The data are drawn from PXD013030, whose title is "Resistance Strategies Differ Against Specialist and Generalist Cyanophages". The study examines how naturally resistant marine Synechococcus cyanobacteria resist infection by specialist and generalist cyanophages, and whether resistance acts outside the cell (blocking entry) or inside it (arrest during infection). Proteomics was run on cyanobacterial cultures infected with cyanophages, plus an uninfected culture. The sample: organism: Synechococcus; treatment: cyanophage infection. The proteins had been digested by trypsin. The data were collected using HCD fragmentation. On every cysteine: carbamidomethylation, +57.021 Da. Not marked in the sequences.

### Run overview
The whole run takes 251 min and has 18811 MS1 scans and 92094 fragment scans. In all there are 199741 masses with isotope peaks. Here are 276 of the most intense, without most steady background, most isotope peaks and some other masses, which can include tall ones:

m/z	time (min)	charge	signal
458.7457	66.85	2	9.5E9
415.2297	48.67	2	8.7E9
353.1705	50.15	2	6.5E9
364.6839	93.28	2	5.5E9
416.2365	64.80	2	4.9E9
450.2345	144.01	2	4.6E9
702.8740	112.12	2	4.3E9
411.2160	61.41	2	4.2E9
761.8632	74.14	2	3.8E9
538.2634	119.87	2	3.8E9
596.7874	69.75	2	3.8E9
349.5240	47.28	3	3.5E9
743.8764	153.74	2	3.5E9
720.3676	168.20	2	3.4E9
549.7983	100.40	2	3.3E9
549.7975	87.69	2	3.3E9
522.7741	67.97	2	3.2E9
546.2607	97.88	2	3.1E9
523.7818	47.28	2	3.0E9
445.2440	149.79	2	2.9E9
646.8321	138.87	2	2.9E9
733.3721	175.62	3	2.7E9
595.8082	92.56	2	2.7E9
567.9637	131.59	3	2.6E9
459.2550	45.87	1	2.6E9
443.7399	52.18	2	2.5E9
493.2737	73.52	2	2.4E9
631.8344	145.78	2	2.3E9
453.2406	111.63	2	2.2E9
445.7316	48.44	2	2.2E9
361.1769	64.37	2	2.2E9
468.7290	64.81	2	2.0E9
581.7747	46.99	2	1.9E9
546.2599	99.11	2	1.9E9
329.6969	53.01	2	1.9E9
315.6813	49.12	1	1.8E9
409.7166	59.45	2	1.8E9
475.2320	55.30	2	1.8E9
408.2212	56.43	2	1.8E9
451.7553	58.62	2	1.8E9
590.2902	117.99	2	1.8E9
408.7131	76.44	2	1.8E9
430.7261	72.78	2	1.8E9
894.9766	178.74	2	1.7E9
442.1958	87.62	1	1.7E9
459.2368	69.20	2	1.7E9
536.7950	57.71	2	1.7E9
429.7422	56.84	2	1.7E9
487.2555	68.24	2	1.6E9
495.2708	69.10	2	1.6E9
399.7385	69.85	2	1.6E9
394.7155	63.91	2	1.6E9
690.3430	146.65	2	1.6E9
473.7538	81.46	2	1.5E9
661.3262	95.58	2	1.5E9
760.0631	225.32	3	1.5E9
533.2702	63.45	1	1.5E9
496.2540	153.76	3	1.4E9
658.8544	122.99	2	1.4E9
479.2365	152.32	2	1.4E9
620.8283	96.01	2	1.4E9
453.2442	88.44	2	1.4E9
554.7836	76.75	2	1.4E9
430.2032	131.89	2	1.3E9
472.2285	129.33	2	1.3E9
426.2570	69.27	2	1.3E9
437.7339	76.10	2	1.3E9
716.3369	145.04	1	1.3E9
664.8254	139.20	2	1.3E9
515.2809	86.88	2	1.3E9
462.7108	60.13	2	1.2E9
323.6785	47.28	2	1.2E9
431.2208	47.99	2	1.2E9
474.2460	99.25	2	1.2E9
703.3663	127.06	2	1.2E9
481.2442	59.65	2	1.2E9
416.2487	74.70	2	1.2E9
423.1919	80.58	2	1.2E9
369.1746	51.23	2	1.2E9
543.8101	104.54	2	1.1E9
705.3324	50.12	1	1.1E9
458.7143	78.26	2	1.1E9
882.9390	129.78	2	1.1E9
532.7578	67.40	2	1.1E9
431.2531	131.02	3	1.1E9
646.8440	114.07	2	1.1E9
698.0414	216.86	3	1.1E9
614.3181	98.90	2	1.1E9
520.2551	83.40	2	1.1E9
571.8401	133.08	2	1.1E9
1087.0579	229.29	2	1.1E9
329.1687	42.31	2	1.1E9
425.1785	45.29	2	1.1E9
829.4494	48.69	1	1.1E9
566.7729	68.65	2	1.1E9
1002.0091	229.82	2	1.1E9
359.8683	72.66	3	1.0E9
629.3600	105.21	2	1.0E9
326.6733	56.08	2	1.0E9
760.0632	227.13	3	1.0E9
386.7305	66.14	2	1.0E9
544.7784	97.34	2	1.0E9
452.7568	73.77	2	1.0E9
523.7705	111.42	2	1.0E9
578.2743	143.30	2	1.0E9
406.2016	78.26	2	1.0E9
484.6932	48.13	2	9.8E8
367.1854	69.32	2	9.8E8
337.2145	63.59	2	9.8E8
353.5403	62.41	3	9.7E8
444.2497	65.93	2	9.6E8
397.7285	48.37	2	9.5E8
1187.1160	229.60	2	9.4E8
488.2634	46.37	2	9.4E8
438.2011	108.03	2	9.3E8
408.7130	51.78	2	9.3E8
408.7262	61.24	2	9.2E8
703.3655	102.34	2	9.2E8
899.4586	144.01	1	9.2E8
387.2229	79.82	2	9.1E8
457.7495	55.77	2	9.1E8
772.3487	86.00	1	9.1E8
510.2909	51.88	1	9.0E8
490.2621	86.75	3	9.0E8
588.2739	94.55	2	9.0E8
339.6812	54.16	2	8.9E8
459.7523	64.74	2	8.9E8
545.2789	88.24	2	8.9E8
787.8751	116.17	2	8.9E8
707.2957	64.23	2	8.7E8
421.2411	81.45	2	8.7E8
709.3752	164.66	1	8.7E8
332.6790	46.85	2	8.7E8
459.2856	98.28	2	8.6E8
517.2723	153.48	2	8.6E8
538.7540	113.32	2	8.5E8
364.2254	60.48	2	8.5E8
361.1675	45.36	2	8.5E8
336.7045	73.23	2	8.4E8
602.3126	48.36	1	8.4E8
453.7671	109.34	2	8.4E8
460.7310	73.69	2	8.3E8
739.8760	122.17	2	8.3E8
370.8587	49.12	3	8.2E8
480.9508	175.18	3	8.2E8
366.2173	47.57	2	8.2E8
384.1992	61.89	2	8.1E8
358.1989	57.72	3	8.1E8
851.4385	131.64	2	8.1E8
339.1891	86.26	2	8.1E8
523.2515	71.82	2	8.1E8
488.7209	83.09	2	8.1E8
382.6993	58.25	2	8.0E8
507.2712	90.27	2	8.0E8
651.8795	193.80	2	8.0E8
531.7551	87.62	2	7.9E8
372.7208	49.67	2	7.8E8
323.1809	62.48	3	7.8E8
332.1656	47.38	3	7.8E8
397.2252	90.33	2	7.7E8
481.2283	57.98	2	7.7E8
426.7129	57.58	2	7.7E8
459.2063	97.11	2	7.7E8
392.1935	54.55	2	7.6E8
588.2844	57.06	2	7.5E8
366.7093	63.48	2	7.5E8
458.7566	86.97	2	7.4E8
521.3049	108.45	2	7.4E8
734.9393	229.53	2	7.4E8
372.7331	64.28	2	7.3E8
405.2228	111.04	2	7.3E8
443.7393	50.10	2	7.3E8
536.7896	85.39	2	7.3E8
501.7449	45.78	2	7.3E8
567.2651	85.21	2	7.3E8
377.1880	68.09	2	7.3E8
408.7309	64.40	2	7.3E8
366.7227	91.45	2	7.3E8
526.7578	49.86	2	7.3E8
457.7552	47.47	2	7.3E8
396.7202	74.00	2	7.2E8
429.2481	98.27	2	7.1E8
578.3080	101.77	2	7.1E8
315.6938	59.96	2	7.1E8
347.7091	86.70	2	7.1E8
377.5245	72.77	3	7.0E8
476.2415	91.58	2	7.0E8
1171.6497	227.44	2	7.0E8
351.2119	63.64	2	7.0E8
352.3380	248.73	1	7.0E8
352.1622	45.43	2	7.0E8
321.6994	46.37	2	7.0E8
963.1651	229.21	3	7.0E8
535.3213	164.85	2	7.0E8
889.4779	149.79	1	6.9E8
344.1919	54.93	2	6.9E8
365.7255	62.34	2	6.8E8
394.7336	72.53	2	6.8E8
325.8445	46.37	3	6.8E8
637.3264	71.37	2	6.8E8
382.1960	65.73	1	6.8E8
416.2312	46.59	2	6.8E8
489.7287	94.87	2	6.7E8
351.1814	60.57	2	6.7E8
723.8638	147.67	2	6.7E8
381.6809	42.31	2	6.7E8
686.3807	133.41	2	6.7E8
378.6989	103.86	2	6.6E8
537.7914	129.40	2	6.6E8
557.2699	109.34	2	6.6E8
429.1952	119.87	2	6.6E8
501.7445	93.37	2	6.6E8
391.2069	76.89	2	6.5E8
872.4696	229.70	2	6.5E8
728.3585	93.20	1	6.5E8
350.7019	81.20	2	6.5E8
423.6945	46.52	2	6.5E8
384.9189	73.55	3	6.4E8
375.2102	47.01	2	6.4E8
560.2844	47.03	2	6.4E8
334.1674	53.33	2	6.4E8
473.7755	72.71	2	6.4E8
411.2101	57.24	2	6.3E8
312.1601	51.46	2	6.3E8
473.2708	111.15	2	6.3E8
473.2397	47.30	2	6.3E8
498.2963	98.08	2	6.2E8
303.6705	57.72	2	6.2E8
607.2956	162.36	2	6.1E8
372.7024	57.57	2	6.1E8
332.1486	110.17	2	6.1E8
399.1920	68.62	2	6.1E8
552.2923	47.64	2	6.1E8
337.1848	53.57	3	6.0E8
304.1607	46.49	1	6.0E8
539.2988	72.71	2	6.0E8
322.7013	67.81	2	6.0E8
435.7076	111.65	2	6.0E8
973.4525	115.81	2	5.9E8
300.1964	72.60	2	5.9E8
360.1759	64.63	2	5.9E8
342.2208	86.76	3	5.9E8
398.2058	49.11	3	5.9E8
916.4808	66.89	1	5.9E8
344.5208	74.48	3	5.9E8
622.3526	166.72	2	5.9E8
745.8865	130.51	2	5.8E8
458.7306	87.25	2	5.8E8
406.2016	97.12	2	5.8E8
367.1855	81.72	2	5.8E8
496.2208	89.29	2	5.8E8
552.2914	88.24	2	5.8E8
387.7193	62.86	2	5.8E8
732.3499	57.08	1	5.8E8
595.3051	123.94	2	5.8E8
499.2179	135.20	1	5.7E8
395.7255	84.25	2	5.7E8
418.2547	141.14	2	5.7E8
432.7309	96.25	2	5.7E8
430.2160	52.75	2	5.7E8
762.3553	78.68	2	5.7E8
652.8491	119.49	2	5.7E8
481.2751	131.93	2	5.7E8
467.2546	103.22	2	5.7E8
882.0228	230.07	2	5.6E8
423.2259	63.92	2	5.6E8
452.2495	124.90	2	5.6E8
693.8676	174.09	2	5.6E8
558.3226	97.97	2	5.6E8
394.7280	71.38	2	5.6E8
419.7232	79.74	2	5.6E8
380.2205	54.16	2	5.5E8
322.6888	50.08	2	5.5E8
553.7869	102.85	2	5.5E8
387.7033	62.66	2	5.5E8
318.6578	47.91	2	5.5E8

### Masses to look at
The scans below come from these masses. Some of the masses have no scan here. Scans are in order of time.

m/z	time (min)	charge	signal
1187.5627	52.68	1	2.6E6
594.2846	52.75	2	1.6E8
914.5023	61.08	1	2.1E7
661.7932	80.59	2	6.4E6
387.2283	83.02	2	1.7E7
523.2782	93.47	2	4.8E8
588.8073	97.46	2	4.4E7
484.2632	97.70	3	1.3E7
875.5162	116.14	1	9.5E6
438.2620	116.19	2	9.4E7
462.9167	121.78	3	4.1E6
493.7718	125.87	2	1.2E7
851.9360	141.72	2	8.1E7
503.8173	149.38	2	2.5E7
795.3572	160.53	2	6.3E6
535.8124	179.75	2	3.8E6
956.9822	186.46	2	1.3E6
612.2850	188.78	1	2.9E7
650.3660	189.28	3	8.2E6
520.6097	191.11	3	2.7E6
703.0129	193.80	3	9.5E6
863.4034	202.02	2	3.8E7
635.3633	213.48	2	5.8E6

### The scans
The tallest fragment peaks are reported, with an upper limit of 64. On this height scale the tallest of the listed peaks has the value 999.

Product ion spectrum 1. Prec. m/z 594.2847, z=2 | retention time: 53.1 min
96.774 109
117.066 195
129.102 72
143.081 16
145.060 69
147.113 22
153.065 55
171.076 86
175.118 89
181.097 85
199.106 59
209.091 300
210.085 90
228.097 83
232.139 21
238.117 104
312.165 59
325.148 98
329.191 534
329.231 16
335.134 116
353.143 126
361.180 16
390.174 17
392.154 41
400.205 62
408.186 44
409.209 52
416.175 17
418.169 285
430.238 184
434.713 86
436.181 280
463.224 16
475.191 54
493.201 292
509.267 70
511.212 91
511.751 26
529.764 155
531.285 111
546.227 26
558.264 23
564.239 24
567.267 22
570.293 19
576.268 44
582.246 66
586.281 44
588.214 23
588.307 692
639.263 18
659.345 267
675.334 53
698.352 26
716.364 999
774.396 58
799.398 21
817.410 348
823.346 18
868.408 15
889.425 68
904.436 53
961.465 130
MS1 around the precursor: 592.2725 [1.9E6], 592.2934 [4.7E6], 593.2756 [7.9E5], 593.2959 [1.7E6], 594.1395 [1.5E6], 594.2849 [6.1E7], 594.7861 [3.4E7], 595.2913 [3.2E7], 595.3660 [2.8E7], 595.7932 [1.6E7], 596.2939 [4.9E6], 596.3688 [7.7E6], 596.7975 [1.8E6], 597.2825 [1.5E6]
Peptide matches:
* EPGSTGAGTTPGR, firm, 99%
What each peak is: 117.07 [int(GS-28)] | 145.06 [int(GS)] | 175.12 [y1] | 199.11 [a2] | 209.09 [b2-18] | 232.14 [y2] | 312.17 [y3-17] | 329.19 [y3] | 353.14 [b4-18] | 400.21 [y9-18(2+)] | 409.21 [y9(2+)] | 430.24 [y4] | 511.21 [b6-18] | 529.76 [y12(2+)] | 531.29 [y5] | 570.29 [y6-18] | 582.25 [b7-18] | 588.31 [y6] | 639.26 [b8-18] | 659.35 [y7] | 698.35 [y8-18] | 716.36 [y8] | 799.40 [y9-18] | 817.41 [y9] | 904.44 [y10] | 961.47 [y11]

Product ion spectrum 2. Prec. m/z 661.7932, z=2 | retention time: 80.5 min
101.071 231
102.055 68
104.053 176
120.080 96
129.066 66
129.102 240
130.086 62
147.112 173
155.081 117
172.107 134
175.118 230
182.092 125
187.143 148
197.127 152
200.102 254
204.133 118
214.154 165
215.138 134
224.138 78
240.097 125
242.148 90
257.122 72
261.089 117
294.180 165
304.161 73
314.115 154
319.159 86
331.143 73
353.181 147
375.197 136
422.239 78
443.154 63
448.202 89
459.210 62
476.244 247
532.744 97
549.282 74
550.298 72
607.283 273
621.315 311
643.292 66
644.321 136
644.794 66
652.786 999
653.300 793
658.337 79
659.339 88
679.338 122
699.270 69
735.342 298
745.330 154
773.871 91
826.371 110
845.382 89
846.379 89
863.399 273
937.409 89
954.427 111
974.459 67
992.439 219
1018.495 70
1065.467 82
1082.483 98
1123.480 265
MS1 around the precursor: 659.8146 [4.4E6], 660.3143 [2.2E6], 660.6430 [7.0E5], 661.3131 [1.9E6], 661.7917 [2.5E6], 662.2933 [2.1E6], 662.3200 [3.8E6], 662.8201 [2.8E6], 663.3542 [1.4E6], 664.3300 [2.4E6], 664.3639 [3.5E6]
Peptide matches:
* QAMEQQMTAER, firm, 99%
What each peak is: 101.07 [a1] | 102.06 [imm E] | 104.05 [imm M] | 172.11 [a2] | 175.12 [y1] | 182.09 [b2-18] | 200.10 [b2] | 257.12 [int(QQ)] | 261.09 [int(ME)] | 304.16 [y2] | 314.12 [b3-17] | 331.14 [b3] | 375.20 [y3] | 443.15 [b4-17] | 476.24 [y4] | 607.28 [y5] | 652.79 [precursor-18(2+)] | 699.27 [b6-17] | 735.34 [y6] | 845.38 [y7-18] | 846.38 [y7-17] | 863.40 [y7] | 992.44 [y8] | 1123.48 [y9]

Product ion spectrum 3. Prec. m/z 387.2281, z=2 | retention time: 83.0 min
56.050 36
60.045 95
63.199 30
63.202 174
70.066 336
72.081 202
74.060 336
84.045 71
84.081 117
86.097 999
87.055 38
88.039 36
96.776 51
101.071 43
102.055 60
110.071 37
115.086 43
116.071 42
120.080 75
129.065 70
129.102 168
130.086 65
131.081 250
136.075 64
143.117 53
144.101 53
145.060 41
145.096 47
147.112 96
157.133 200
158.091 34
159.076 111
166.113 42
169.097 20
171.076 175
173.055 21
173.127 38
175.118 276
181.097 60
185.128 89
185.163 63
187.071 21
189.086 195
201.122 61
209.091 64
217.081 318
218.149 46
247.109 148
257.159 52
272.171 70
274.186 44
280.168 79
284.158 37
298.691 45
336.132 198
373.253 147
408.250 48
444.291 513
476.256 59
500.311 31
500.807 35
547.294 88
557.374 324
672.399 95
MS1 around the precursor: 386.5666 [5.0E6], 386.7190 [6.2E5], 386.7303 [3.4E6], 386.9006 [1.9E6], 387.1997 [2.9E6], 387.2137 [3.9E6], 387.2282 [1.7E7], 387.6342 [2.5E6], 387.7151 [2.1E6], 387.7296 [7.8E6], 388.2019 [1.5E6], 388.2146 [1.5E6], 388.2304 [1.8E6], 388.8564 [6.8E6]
Peptide matches:
* TDLAVVR, firm, 99%
What each peak is: 72.08 [imm V] | 74.06 [a1] | 86.10 [imm L/I] | 88.04 [imm D] | 157.13 [int(LA-28)] | 158.09 [y1-17] | 175.12 [y1] | 185.13 [int(LA)] | 189.09 [a2] | 217.08 [b2] | 257.16 [y2-17] | 274.19 [y2] | 373.25 [y3] | 444.29 [y4] | 557.37 [y5] | 672.40 [y6]

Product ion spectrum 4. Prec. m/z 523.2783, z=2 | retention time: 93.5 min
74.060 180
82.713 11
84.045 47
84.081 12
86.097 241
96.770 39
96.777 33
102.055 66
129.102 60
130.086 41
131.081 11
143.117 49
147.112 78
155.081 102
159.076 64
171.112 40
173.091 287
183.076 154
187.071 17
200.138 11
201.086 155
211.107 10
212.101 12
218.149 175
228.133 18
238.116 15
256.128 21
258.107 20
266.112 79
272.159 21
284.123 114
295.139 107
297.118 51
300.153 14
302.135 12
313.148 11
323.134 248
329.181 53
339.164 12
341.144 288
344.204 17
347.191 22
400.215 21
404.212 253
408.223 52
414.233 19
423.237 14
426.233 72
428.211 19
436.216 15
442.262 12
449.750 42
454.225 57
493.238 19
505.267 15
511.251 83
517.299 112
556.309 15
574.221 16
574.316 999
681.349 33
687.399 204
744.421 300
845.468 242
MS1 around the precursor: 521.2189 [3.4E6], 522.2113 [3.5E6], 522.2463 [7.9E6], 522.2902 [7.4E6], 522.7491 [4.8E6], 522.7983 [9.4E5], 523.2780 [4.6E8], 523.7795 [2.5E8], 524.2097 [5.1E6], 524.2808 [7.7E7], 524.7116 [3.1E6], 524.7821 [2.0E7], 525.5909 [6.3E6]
Peptide matches: unknown

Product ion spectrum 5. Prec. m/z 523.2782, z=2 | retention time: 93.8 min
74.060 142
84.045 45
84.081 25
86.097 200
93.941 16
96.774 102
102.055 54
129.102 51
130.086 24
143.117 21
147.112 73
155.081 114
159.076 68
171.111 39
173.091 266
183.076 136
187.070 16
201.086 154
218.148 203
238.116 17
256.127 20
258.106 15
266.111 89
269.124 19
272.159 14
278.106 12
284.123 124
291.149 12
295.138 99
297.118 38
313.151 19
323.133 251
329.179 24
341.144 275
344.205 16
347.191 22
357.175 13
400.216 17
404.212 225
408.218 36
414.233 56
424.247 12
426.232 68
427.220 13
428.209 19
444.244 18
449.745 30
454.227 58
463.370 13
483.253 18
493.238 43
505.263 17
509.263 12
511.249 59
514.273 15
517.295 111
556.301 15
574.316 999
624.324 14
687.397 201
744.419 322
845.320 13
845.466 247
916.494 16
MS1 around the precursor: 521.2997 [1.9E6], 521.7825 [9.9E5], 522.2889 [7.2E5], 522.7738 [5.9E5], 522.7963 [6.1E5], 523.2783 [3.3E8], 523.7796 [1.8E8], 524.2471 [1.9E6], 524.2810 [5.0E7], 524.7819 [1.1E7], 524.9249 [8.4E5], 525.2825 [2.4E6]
Peptide matches: no peptide assigned

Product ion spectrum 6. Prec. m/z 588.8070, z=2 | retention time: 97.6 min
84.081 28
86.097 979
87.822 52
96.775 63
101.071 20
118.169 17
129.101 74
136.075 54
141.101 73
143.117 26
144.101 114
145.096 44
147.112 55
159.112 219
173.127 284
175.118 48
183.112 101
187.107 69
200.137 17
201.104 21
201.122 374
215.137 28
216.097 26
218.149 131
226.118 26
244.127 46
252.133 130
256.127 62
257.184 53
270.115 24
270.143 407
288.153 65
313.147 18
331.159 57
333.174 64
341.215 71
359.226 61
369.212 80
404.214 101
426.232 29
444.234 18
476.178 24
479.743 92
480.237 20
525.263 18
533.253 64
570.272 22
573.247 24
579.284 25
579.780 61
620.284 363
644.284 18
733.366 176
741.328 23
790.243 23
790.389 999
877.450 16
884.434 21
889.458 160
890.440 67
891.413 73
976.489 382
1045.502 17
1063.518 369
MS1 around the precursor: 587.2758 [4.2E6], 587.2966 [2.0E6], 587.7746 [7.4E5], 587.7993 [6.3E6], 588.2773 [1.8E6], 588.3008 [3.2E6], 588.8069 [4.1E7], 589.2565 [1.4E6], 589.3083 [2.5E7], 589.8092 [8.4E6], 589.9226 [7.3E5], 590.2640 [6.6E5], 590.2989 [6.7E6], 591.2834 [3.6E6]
Peptide matches:
* ISSVGLSEADAK, firm, 99%
What each peak is: 84.08 [imm K-17] | 86.10 [imm L/I] | 129.10 [y1-18] | 147.11 [y1] | 159.11 [int(SV-28)] | 173.13 [a2] | 183.11 [b2-18] | 187.11 [int(SV)] | 200.14 [y2-18] | 201.12 [b2] | 218.15 [y2] | 226.12 [int(SVG-18)] | 244.13 [int(SVG)] | 270.14 [b3-18] | 288.15 [b3] | 331.16 [int(SSVG)] | 333.17 [y3] | 369.21 [b4-18] | 404.21 [y4] | 426.23 [b5-18] | 479.74 [y10-18(2+)] | 480.24 [y10-17(2+)] | 533.25 [y5] | 620.28 [y6] | 733.37 [y7] | 790.39 [y8] | 889.46 [y9] | 976.49 [y10] | 1045.50 [y11-18] | 1063.52 [y11]

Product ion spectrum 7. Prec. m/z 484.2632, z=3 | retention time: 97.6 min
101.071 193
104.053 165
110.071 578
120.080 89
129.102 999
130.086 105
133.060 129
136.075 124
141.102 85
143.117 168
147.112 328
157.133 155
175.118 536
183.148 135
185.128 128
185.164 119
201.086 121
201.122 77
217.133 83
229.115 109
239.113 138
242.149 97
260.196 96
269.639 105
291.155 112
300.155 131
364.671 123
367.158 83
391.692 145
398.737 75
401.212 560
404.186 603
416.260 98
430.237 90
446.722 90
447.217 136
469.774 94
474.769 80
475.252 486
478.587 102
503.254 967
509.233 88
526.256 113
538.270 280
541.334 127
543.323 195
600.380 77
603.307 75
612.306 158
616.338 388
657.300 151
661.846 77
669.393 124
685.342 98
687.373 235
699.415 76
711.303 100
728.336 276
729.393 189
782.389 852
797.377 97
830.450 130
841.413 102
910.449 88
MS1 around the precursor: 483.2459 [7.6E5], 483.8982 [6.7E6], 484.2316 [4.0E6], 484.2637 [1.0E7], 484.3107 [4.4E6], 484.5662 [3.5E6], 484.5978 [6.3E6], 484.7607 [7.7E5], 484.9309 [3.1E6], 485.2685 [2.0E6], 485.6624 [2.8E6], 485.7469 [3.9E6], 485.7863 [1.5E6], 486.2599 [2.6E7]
Peptide matches:
* KVEALQPFHPER, firm, 99%
What each peak is: 101.07 [imm Q] | 110.07 [imm H] | 120.08 [imm F] | 175.12 [y1] | 269.64 [y4(2+)] | 300.16 [int(VEA)] | 401.21 [y3] | 446.72 [y7-18(2+)] | 447.22 [y7-17(2+)] | 478.59 [precursor-17(3+)] | 538.27 [y4] | 541.33 [b5] | 603.31 [y10-18(2+)] | 612.31 [y10(2+)] | 661.85 [y11(2+)] | 669.39 [b6] | 685.34 [y5] | 782.39 [y6] | 910.45 [y7]

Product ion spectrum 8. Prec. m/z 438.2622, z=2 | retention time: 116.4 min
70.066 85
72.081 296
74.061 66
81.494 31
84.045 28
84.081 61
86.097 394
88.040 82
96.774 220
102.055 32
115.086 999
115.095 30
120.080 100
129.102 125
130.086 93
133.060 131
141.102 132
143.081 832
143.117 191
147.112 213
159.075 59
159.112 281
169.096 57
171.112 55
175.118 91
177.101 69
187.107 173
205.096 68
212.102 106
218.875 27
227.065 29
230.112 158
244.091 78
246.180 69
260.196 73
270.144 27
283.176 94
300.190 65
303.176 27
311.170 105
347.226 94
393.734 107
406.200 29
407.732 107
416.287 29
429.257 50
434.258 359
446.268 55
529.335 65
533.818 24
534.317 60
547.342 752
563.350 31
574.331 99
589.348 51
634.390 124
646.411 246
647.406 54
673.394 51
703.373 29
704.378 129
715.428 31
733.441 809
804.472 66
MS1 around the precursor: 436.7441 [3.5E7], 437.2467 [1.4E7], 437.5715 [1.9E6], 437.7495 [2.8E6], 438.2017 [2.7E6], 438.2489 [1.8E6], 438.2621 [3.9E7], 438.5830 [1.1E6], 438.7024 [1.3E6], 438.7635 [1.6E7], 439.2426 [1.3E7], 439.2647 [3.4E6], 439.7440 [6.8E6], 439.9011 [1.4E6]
Peptide matches:
* AASVLSSLK, firm, 99%
What each peak is: 72.08 [imm V] | 84.08 [imm K-17] | 86.10 [imm L/I] | 115.09 [a2] | 129.10 [y1-18] | 130.09 [y1-17] | 143.08 [b2] | 147.11 [y1] | 159.08 [int(AS)] | 159.11 [int(SV-28)] | 169.10 [int(SV-18)] | 187.11 [int(SV)] | 212.10 [b3-18] | 230.11 [b3] | 260.20 [y2] | 300.19 [int(SVL)] | 311.17 [b4-18] | 347.23 [y3] | 393.73 [y8-18(2+)] | 429.26 [precursor-18(2+)] | 434.26 [y4] | 529.34 [y5-18] | 547.34 [y5] | 646.41 [y6] | 715.43 [y7-18] | 733.44 [y7] | 804.47 [y8]

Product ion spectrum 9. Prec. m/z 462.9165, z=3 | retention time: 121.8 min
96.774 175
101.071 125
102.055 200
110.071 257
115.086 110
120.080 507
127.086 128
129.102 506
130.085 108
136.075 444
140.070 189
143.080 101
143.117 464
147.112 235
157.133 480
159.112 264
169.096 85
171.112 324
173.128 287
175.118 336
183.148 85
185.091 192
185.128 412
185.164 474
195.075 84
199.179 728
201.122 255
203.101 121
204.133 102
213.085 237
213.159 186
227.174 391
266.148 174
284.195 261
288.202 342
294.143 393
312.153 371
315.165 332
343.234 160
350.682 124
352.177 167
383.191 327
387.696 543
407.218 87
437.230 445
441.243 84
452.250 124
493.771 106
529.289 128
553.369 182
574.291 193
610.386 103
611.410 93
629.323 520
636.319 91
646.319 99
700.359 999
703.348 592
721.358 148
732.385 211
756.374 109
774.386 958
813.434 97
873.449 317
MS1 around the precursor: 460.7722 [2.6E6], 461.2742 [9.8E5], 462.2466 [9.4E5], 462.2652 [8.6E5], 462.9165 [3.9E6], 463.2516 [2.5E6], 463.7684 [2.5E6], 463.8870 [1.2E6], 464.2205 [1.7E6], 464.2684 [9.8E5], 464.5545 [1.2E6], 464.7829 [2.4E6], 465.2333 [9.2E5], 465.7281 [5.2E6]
Peptide matches:
* ETVALVAGGHTFGK, firm, 99%
What each peak is: 102.06 [a1] | 110.07 [imm H] | 120.08 [imm F] | 129.10 [y1-18] | 130.09 [y1-17] | 147.11 [y1] | 203.10 [a2] | 204.13 [y2] | 213.09 [b2-18] | 284.20 [int(VAL)] | 312.15 [b3-18] | 352.18 [y7(2+)] | 383.19 [b4-18] | 387.70 [y8(2+)] | 437.23 [y9(2+)] | 452.25 [y4] | 493.77 [y10(2+)] | 529.29 [y11(2+)] | 703.35 [y7] | 756.37 [y8-18] | 774.39 [y8] | 873.45 [y9]

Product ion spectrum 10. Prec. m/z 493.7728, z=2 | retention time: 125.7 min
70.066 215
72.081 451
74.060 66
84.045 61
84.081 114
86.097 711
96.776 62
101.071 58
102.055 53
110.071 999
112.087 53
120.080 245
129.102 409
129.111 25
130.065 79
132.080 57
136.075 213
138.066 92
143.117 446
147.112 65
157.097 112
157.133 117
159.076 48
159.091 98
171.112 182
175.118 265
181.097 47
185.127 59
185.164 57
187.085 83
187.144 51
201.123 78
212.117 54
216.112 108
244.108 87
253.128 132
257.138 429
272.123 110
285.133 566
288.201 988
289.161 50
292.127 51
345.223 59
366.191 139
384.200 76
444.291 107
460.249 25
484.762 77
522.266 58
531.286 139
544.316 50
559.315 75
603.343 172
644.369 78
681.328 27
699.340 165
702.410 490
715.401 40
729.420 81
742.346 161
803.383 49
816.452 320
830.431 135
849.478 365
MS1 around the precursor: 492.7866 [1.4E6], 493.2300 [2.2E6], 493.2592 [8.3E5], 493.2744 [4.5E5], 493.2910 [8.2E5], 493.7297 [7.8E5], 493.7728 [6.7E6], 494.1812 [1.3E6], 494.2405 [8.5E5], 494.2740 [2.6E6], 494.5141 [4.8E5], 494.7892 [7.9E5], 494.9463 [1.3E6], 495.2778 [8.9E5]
Peptide matches:
* HFVSLDLR, firm, 98%
What each peak is: 72.08 [imm V] | 86.10 [imm L/I] | 110.07 [imm H] | 112.09 [imm R-17] | 120.08 [imm F] | 129.11 [imm R] | 175.12 [y1] | 201.12 [int(SL)] | 257.14 [a2] | 285.13 [b2] | 288.20 [y2] | 366.19 [b3-18] | 384.20 [b3] | 484.76 [precursor-18(2+)] | 603.34 [y5] | 681.33 [b6-18] | 699.34 [b6] | 702.41 [y6] | 849.48 [y7]

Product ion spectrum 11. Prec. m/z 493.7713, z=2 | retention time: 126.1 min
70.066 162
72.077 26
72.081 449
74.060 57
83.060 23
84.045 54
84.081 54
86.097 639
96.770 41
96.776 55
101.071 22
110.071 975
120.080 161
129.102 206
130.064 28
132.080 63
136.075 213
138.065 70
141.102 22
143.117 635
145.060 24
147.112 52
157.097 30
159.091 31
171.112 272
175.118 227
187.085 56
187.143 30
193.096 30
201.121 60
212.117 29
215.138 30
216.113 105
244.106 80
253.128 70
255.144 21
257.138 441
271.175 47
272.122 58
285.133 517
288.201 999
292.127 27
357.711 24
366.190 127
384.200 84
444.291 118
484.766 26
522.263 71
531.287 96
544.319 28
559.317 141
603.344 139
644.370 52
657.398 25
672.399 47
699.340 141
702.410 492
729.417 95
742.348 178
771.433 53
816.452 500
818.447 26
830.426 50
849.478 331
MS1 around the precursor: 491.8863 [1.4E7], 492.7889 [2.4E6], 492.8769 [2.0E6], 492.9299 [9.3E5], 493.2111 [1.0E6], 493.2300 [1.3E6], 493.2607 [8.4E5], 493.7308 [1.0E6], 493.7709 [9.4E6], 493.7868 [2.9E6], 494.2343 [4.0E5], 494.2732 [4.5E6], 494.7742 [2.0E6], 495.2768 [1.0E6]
The same precursor as scan 10 and at about the same time. Shared peaks include scan 10's b2, b3, b6, y1, y2, y5, y6 and y7.
Peptide matches:
* HFVSLDLR, good, 95%
What each peak is: 72.08 [imm V] | 86.10 [imm L/I] | 110.07 [imm H] | 120.08 [imm F] | 175.12 [y1] | 201.12 [int(SL)] | 257.14 [a2] | 271.18 [y2-17] | 285.13 [b2] | 288.20 [y2] | 366.19 [b3-18] | 384.20 [b3] | 484.77 [precursor-18(2+)] | 603.34 [y5] | 699.34 [b6] | 702.41 [y6] | 849.48 [y7]

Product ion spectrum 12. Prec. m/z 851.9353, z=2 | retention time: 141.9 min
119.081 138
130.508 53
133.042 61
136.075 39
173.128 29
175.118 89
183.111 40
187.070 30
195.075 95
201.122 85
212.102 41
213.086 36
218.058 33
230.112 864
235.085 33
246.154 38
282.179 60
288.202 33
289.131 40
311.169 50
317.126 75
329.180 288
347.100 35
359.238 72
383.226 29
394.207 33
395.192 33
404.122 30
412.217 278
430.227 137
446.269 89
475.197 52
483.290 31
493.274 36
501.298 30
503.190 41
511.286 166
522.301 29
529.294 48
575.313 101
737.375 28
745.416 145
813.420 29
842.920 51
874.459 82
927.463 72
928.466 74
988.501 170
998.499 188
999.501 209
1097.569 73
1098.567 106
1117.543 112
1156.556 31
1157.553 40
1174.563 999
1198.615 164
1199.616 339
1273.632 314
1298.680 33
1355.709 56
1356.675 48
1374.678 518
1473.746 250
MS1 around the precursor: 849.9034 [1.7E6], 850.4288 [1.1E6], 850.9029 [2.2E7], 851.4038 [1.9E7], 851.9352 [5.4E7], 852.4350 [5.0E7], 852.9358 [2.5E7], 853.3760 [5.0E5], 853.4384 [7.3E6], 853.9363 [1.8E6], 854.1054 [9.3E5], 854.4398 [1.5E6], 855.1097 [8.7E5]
Peptide matches:
* TQVTVGENEGIESALR, firm, 99%
What each peak is: 173.13 [int(VT-28)] | 175.12 [y1] | 183.11 [int(VT-18)] | 187.07 [int(GE)] | 201.12 [int(VT)] | 212.10 [b2-18] | 213.09 [b2-17] | 230.11 [b2] | 288.20 [y2] | 311.17 [b3-18] | 329.18 [b3] | 359.24 [y3] | 412.22 [b4-18] | 430.23 [b4] | 446.27 [y4] | 501.30 [a5] | 511.29 [b5-18] | 529.29 [b5] | 575.31 [y5] | 737.38 [y14(2+)] | 745.42 [y7] | 842.92 [precursor-18(2+)] | 874.46 [y8] | 988.50 [y9] | 1117.54 [y10] | 1156.56 [y11-18] | 1157.55 [y11-18 13C] | 1174.56 [y11] | 1273.63 [y12] | 1356.68 [y13-18] | 1374.68 [y13] | 1473.75 [y14]

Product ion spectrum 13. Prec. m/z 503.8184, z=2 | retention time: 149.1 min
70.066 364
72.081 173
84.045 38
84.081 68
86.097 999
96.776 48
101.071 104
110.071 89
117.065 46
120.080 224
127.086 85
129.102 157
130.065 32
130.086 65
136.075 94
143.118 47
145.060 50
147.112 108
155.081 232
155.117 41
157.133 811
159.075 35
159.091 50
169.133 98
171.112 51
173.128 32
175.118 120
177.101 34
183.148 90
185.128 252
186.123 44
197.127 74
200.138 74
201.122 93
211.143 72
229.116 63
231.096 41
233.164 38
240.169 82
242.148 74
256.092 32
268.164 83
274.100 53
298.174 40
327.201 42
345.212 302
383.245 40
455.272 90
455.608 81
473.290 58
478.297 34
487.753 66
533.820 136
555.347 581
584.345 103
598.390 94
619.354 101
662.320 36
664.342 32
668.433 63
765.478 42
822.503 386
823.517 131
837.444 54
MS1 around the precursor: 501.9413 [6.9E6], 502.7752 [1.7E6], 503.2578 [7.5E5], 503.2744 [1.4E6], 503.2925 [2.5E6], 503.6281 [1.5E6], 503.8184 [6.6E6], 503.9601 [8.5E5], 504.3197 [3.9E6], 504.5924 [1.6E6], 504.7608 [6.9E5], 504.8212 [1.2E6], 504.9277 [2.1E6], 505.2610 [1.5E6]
Peptide matches:
* AIGPIPLPTK, firm, 99%
What each peak is: 70.07 [imm P] | 84.08 [imm K-17] | 86.10 [imm L/I] | 127.09 [int(GP-28)] | 129.10 [y1-18] | 130.09 [y1-17] | 143.12 [int(IG-28)] | 147.11 [y1] | 155.08 [int(GP)] | 157.13 [a2] | 171.11 [int(IG)] | 183.15 [int(PI-28)] | 185.13 [b2] | 211.14 [int(PI)] | 242.15 [b3] | 268.16 [int(IGP)] | 327.20 [y3-18] | 345.21 [y3] | 383.25 [y7(2+)] | 555.35 [y5] | 668.43 [y6] | 765.48 [y7] | 822.50 [y8]

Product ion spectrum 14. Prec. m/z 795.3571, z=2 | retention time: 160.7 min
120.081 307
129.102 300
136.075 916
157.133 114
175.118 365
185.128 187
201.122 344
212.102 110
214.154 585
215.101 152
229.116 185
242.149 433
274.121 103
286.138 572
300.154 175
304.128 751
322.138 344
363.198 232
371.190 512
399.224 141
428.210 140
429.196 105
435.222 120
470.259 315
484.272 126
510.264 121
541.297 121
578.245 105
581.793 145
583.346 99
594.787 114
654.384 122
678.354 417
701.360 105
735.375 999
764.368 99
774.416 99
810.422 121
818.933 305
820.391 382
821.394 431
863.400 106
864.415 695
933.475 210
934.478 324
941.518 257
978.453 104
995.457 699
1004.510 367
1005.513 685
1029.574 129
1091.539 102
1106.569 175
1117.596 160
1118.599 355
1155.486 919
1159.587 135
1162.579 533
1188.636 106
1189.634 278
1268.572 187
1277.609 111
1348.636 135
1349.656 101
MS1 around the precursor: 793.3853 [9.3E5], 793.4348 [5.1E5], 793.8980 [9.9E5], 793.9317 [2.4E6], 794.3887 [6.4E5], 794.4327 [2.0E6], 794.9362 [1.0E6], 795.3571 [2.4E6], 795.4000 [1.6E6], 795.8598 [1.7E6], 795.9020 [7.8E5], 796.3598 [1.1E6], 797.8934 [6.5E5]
Peptide matches:
* GTYLCMEGPAFSTR, firm, 99%
What each peak is: 120.08 [imm F] | 136.08 [imm Y] | 175.12 [y1] | 304.13 [b3-18] | 322.14 [b3] | 363.20 [y3] | 435.22 [b4] | 510.26 [y4] | 578.25 [y10(2+)] | 678.35 [y6] | 735.38 [y7] | 864.42 [y8] | 995.46 [y9] | 1155.49 [y10] | 1268.57 [y11]

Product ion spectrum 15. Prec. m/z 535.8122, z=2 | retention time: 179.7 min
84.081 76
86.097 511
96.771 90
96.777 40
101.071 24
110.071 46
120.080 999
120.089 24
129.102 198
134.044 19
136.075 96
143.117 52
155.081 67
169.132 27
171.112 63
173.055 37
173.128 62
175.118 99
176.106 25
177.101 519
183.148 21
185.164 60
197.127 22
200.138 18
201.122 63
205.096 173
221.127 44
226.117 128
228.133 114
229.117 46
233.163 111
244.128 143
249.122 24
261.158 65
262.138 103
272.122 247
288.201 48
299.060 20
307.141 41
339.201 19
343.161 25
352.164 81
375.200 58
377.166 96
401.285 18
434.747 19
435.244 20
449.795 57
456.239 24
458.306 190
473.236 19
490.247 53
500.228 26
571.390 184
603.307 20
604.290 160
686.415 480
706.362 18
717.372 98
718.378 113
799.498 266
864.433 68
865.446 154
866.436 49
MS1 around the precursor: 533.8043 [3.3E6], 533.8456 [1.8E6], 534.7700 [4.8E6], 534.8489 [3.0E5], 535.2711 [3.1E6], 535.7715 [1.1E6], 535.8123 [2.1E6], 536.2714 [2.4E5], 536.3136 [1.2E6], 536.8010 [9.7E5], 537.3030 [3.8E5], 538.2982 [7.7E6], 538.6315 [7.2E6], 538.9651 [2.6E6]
Peptide matches:
* GDVIDIGILR, firm, 99%
What each peak is: 86.10 [imm L/I] | 173.06 [b2] | 175.12 [y1] | 244.13 [a3] | 272.12 [b3] | 288.20 [y2] | 401.29 [y3] | 458.31 [y4] | 500.23 [b5] | 571.39 [y5] | 686.42 [y6] | 799.50 [y7]

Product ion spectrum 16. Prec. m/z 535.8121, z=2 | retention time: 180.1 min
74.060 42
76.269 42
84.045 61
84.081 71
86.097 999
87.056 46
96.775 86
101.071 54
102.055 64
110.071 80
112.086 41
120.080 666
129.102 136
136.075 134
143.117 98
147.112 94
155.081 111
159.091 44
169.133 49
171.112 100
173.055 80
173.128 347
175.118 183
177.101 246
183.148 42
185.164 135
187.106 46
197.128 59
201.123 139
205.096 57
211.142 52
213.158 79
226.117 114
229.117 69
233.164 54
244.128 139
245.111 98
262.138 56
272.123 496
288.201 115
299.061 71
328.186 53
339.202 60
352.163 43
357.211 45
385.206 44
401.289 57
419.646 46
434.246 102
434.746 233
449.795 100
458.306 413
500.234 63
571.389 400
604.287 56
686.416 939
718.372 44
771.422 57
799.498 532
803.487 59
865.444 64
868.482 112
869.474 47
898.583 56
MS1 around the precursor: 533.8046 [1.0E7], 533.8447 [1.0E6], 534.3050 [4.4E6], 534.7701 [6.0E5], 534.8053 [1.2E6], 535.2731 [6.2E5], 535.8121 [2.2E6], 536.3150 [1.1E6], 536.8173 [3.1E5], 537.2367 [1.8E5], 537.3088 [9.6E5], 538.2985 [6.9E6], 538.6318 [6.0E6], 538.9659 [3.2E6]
The same precursor as scan 15 and at about the same time. The peaks in common include scan 15's b5, y1, y2, y3, y4, y5, y6 and y7.
Peptide matches:
* GDVIDIGILR, firm, 99%
What each peak is: 86.10 [imm L/I] | 112.09 [imm R-17] | 143.12 [int(IG-28)] | 171.11 [int(IG)] | 173.06 [b2] | 175.12 [y1] | 185.16 [int(VI-28)] | 201.12 [int(ID-28)] | 213.16 [int(VI)] | 229.12 [int(ID)] | 244.13 [a3] | 272.12 [b3] | 288.20 [y2] | 328.19 [int(DVI)] | 357.21 [a4] | 385.21 [b4] | 401.29 [y3] | 458.31 [y4] | 500.23 [b5] | 571.39 [y5] | 686.42 [y6] | 799.50 [y7]

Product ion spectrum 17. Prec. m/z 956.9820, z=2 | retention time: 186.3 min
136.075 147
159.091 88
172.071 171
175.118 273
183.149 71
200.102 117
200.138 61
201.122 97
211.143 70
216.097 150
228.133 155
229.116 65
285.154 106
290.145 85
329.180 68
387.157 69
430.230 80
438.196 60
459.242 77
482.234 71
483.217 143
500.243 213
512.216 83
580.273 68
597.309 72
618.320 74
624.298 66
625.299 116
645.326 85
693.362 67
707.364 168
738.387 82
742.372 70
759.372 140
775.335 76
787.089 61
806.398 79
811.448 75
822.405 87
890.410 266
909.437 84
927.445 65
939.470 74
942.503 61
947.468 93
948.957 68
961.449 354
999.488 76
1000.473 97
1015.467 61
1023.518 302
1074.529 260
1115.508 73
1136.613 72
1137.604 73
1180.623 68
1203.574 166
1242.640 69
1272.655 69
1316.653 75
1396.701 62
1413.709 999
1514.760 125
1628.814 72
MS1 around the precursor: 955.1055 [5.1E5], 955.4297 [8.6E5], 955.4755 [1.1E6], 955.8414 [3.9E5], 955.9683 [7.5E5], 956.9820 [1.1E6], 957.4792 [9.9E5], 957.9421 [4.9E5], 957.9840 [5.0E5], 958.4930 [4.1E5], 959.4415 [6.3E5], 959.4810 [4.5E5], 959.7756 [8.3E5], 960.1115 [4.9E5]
Peptide matches:
* GNINTPLELAMNNQIDR, firm, 99%
What each peak is: 172.07 [b2] | 175.12 [y1] | 183.15 [int(PL-28)] | 200.14 [int(NI-28)] | 201.12 [int(ID-28)] | 211.14 [int(PL)] | 216.10 [int(NT)] | 228.13 [int(NI)] | 229.12 [int(ID)] | 285.15 [b3] | 290.15 [y2] | 329.18 [int(INT)] | 482.23 [b5-18] | 483.22 [b5-17] | 500.24 [b5] | 580.27 [b6-17] | 645.33 [y5] | 693.36 [b7-17] | 707.36 [y12(2+)] | 759.37 [y6] | 806.40 [y14-17(2+)] | 822.41 [b8-17] | 890.41 [y7] | 961.45 [y8] | 1074.53 [y9] | 1203.57 [y10] | 1316.65 [y11] | 1413.71 [y12] | 1514.76 [y13] | 1628.81 [y14]

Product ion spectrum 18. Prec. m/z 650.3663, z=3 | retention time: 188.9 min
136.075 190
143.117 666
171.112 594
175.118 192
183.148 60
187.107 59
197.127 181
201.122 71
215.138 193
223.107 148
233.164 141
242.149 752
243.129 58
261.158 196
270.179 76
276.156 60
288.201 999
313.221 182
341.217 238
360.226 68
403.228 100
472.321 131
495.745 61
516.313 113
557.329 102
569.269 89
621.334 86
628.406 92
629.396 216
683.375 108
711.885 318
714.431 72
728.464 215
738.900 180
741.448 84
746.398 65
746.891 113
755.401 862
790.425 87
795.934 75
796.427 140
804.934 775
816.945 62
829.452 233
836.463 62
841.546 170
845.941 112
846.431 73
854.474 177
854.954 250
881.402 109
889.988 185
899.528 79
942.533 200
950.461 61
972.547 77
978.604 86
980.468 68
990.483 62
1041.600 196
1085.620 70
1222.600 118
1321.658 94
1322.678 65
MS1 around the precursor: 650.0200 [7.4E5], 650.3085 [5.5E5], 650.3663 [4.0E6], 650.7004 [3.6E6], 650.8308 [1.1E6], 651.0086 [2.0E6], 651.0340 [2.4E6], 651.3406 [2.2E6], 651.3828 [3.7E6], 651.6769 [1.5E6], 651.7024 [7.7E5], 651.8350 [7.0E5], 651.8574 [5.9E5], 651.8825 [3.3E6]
Peptide matches:
* GIAVVSGGTDNHLVLLDLR, firm, 99%
What each peak is: 143.12 [a2] | 171.11 [b2] | 175.12 [y1] | 187.11 [int(VS)] | 242.15 [b3] | 270.18 [int(AVV)] | 288.20 [y2] | 313.22 [a4] | 341.22 [b4] | 403.23 [y3] | 516.31 [y4] | 629.40 [y5] | 683.38 [y12(2+)] | 711.89 [y13(2+)] | 728.46 [y6] | 746.40 [y14-18(2+)] | 746.89 [y14-17(2+)] | 755.40 [y14(2+)] | 795.93 [y15-18(2+)] | 796.43 [y15-17(2+)] | 804.93 [y15(2+)] | 841.55 [y7] | 854.47 [y16(2+)] | 889.99 [y17(2+)] | 978.60 [y8]

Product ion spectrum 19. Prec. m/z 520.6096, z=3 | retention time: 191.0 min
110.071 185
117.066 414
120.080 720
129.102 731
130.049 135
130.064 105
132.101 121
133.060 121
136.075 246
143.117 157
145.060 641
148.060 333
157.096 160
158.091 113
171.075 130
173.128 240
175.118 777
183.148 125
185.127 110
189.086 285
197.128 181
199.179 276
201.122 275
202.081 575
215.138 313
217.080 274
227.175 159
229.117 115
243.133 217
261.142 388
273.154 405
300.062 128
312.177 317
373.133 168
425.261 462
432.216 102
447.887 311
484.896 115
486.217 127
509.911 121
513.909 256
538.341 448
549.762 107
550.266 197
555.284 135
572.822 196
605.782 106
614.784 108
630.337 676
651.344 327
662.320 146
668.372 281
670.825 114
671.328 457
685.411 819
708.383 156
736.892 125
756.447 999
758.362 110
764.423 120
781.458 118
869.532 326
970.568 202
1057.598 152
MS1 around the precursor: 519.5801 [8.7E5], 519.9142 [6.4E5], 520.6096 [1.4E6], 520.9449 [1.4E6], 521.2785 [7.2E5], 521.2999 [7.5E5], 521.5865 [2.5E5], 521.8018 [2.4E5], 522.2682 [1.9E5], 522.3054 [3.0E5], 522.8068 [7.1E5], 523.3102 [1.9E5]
Peptide matches:
* SGGVDSSTLAFLLHR, firm, 99%
What each peak is: 110.07 [imm H] | 117.07 [a2] | 120.08 [imm F] | 129.10 [int(GV-28)] | 145.06 [b2] | 157.10 [int(GV)] | 158.09 [y1-17] | 171.08 [int(ST-18)] | 175.12 [y1] | 185.13 [int(LA)] | 189.09 [int(ST)] | 197.13 [int(TL-18)] | 199.18 [int(LL-28)] | 202.08 [b3] | 215.14 [int(TL)] | 227.18 [int(LL)] | 312.18 [y2] | 425.26 [y3] | 538.34 [y4] | 572.82 [y10(2+)] | 630.34 [y11(2+)] | 685.41 [y5] | 708.38 [y13(2+)] | 736.89 [y14(2+)] | 756.45 [y6] | 869.53 [y7]

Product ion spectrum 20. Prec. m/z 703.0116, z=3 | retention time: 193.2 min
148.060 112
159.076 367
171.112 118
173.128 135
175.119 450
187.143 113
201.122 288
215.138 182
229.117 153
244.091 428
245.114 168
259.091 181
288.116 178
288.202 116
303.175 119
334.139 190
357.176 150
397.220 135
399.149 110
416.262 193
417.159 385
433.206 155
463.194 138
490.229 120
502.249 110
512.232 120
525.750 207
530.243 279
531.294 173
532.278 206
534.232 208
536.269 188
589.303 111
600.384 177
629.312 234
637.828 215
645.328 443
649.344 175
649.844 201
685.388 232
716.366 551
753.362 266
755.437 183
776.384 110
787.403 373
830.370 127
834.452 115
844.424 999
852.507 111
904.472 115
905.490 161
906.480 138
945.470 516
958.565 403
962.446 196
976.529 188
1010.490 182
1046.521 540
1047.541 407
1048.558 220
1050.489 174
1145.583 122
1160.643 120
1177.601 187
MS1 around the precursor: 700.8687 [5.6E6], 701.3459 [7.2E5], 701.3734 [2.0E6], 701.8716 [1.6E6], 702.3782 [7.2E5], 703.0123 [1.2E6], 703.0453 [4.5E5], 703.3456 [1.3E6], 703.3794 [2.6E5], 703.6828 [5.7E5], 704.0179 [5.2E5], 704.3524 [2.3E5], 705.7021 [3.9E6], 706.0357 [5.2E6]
Peptide matches: unidentified

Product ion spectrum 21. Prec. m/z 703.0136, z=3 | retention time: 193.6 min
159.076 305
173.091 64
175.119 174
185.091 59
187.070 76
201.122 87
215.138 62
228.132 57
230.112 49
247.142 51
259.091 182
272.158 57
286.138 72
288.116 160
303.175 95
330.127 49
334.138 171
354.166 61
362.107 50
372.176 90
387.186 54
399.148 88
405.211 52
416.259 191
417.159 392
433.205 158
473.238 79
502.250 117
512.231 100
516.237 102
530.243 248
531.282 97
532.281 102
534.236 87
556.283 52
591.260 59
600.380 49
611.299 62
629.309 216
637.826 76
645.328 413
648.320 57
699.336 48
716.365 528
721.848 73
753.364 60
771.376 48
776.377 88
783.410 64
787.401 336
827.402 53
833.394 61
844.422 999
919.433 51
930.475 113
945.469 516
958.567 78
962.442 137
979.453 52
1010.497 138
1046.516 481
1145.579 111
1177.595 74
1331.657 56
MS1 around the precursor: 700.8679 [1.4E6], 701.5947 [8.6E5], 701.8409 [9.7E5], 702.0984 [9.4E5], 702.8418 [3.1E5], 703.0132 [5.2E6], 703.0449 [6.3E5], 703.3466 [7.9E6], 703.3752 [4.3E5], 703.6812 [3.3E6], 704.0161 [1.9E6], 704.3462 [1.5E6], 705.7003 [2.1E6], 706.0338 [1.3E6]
Peptide matches: no peptide assigned

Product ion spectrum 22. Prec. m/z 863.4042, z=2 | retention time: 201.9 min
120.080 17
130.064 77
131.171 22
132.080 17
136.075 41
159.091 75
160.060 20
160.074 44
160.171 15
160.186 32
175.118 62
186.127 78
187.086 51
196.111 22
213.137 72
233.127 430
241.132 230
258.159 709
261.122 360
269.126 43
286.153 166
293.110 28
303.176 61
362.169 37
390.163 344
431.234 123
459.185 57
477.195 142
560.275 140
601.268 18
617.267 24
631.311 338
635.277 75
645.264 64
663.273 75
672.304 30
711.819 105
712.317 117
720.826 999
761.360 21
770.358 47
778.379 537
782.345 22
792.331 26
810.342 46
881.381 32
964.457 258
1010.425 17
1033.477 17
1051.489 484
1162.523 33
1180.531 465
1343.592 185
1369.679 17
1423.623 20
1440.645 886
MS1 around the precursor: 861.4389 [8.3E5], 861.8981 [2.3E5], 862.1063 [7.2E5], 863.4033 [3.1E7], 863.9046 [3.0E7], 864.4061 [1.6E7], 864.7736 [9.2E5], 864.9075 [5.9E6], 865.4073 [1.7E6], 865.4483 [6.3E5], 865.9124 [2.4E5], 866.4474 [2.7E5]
Peptide matches: not identified

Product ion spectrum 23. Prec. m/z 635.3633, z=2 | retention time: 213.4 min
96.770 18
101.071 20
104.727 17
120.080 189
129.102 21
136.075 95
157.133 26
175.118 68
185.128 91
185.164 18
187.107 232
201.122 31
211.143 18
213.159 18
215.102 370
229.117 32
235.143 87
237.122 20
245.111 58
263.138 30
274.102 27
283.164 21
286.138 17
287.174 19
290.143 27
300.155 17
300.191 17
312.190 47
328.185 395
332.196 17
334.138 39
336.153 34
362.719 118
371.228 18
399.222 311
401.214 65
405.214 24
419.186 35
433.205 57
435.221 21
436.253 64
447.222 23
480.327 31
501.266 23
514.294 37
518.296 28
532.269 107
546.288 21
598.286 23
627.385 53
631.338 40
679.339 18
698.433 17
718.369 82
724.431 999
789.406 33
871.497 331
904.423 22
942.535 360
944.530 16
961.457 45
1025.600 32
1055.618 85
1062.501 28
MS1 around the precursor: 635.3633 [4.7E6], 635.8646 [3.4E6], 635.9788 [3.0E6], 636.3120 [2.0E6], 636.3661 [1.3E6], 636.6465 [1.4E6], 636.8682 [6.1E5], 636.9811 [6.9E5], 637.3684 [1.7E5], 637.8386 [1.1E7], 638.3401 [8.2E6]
Peptide matches:
* DVIAFPLLRPE, firm, 99%
What each peak is: 120.08 [imm F] | 157.13 [int(IA-28)] | 185.13 [int(IA)] | 185.16 [int(VI-28)] | 187.11 [a2] | 211.14 [int(PL)] | 213.16 [int(VI)] | 215.10 [b2] | 245.11 [y2] | 300.19 [a3] | 328.19 [b3] | 332.20 [int(IAF)] | 362.72 [y6(2+)] | 371.23 [a4] | 399.22 [b4] | 401.21 [y3] | 436.25 [y7(2+)] | 480.33 [int(PLLR)] | 514.29 [y4] | 518.30 [a5] | 546.29 [b5] | 627.39 [y5] | 724.43 [y6] | 871.50 [y7] | 942.54 [y8] | 1025.60 [b9] | 1055.62 [y9]

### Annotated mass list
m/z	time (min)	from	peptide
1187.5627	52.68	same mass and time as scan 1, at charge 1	EPGSTGAGTTPGR
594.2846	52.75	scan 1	EPGSTGAGTTPGR
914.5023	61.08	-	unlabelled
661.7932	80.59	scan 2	QAMEQQMTAER
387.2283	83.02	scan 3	TDLAVVR
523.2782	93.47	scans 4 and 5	unlabelled
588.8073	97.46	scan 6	ISSVGLSEADAK
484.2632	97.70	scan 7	KVEALQPFHPER
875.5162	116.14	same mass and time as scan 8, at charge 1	AASVLSSLK
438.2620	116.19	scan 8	AASVLSSLK
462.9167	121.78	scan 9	ETVALVAGGHTFGK
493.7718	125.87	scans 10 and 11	HFVSLDLR
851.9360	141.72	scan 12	TQVTVGENEGIESALR
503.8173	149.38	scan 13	AIGPIPLPTK
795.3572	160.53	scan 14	GTYLCMEGPAFSTR
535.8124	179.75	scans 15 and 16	GDVIDIGILR
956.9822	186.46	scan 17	GNINTPLELAMNNQIDR
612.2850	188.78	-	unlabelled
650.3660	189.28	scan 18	GIAVVSGGTDNHLVLLDLR
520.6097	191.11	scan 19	SGGVDSSTLAFLLHR
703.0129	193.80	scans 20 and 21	unlabelled
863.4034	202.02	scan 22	unlabelled
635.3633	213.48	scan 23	DVIAFPLLRPE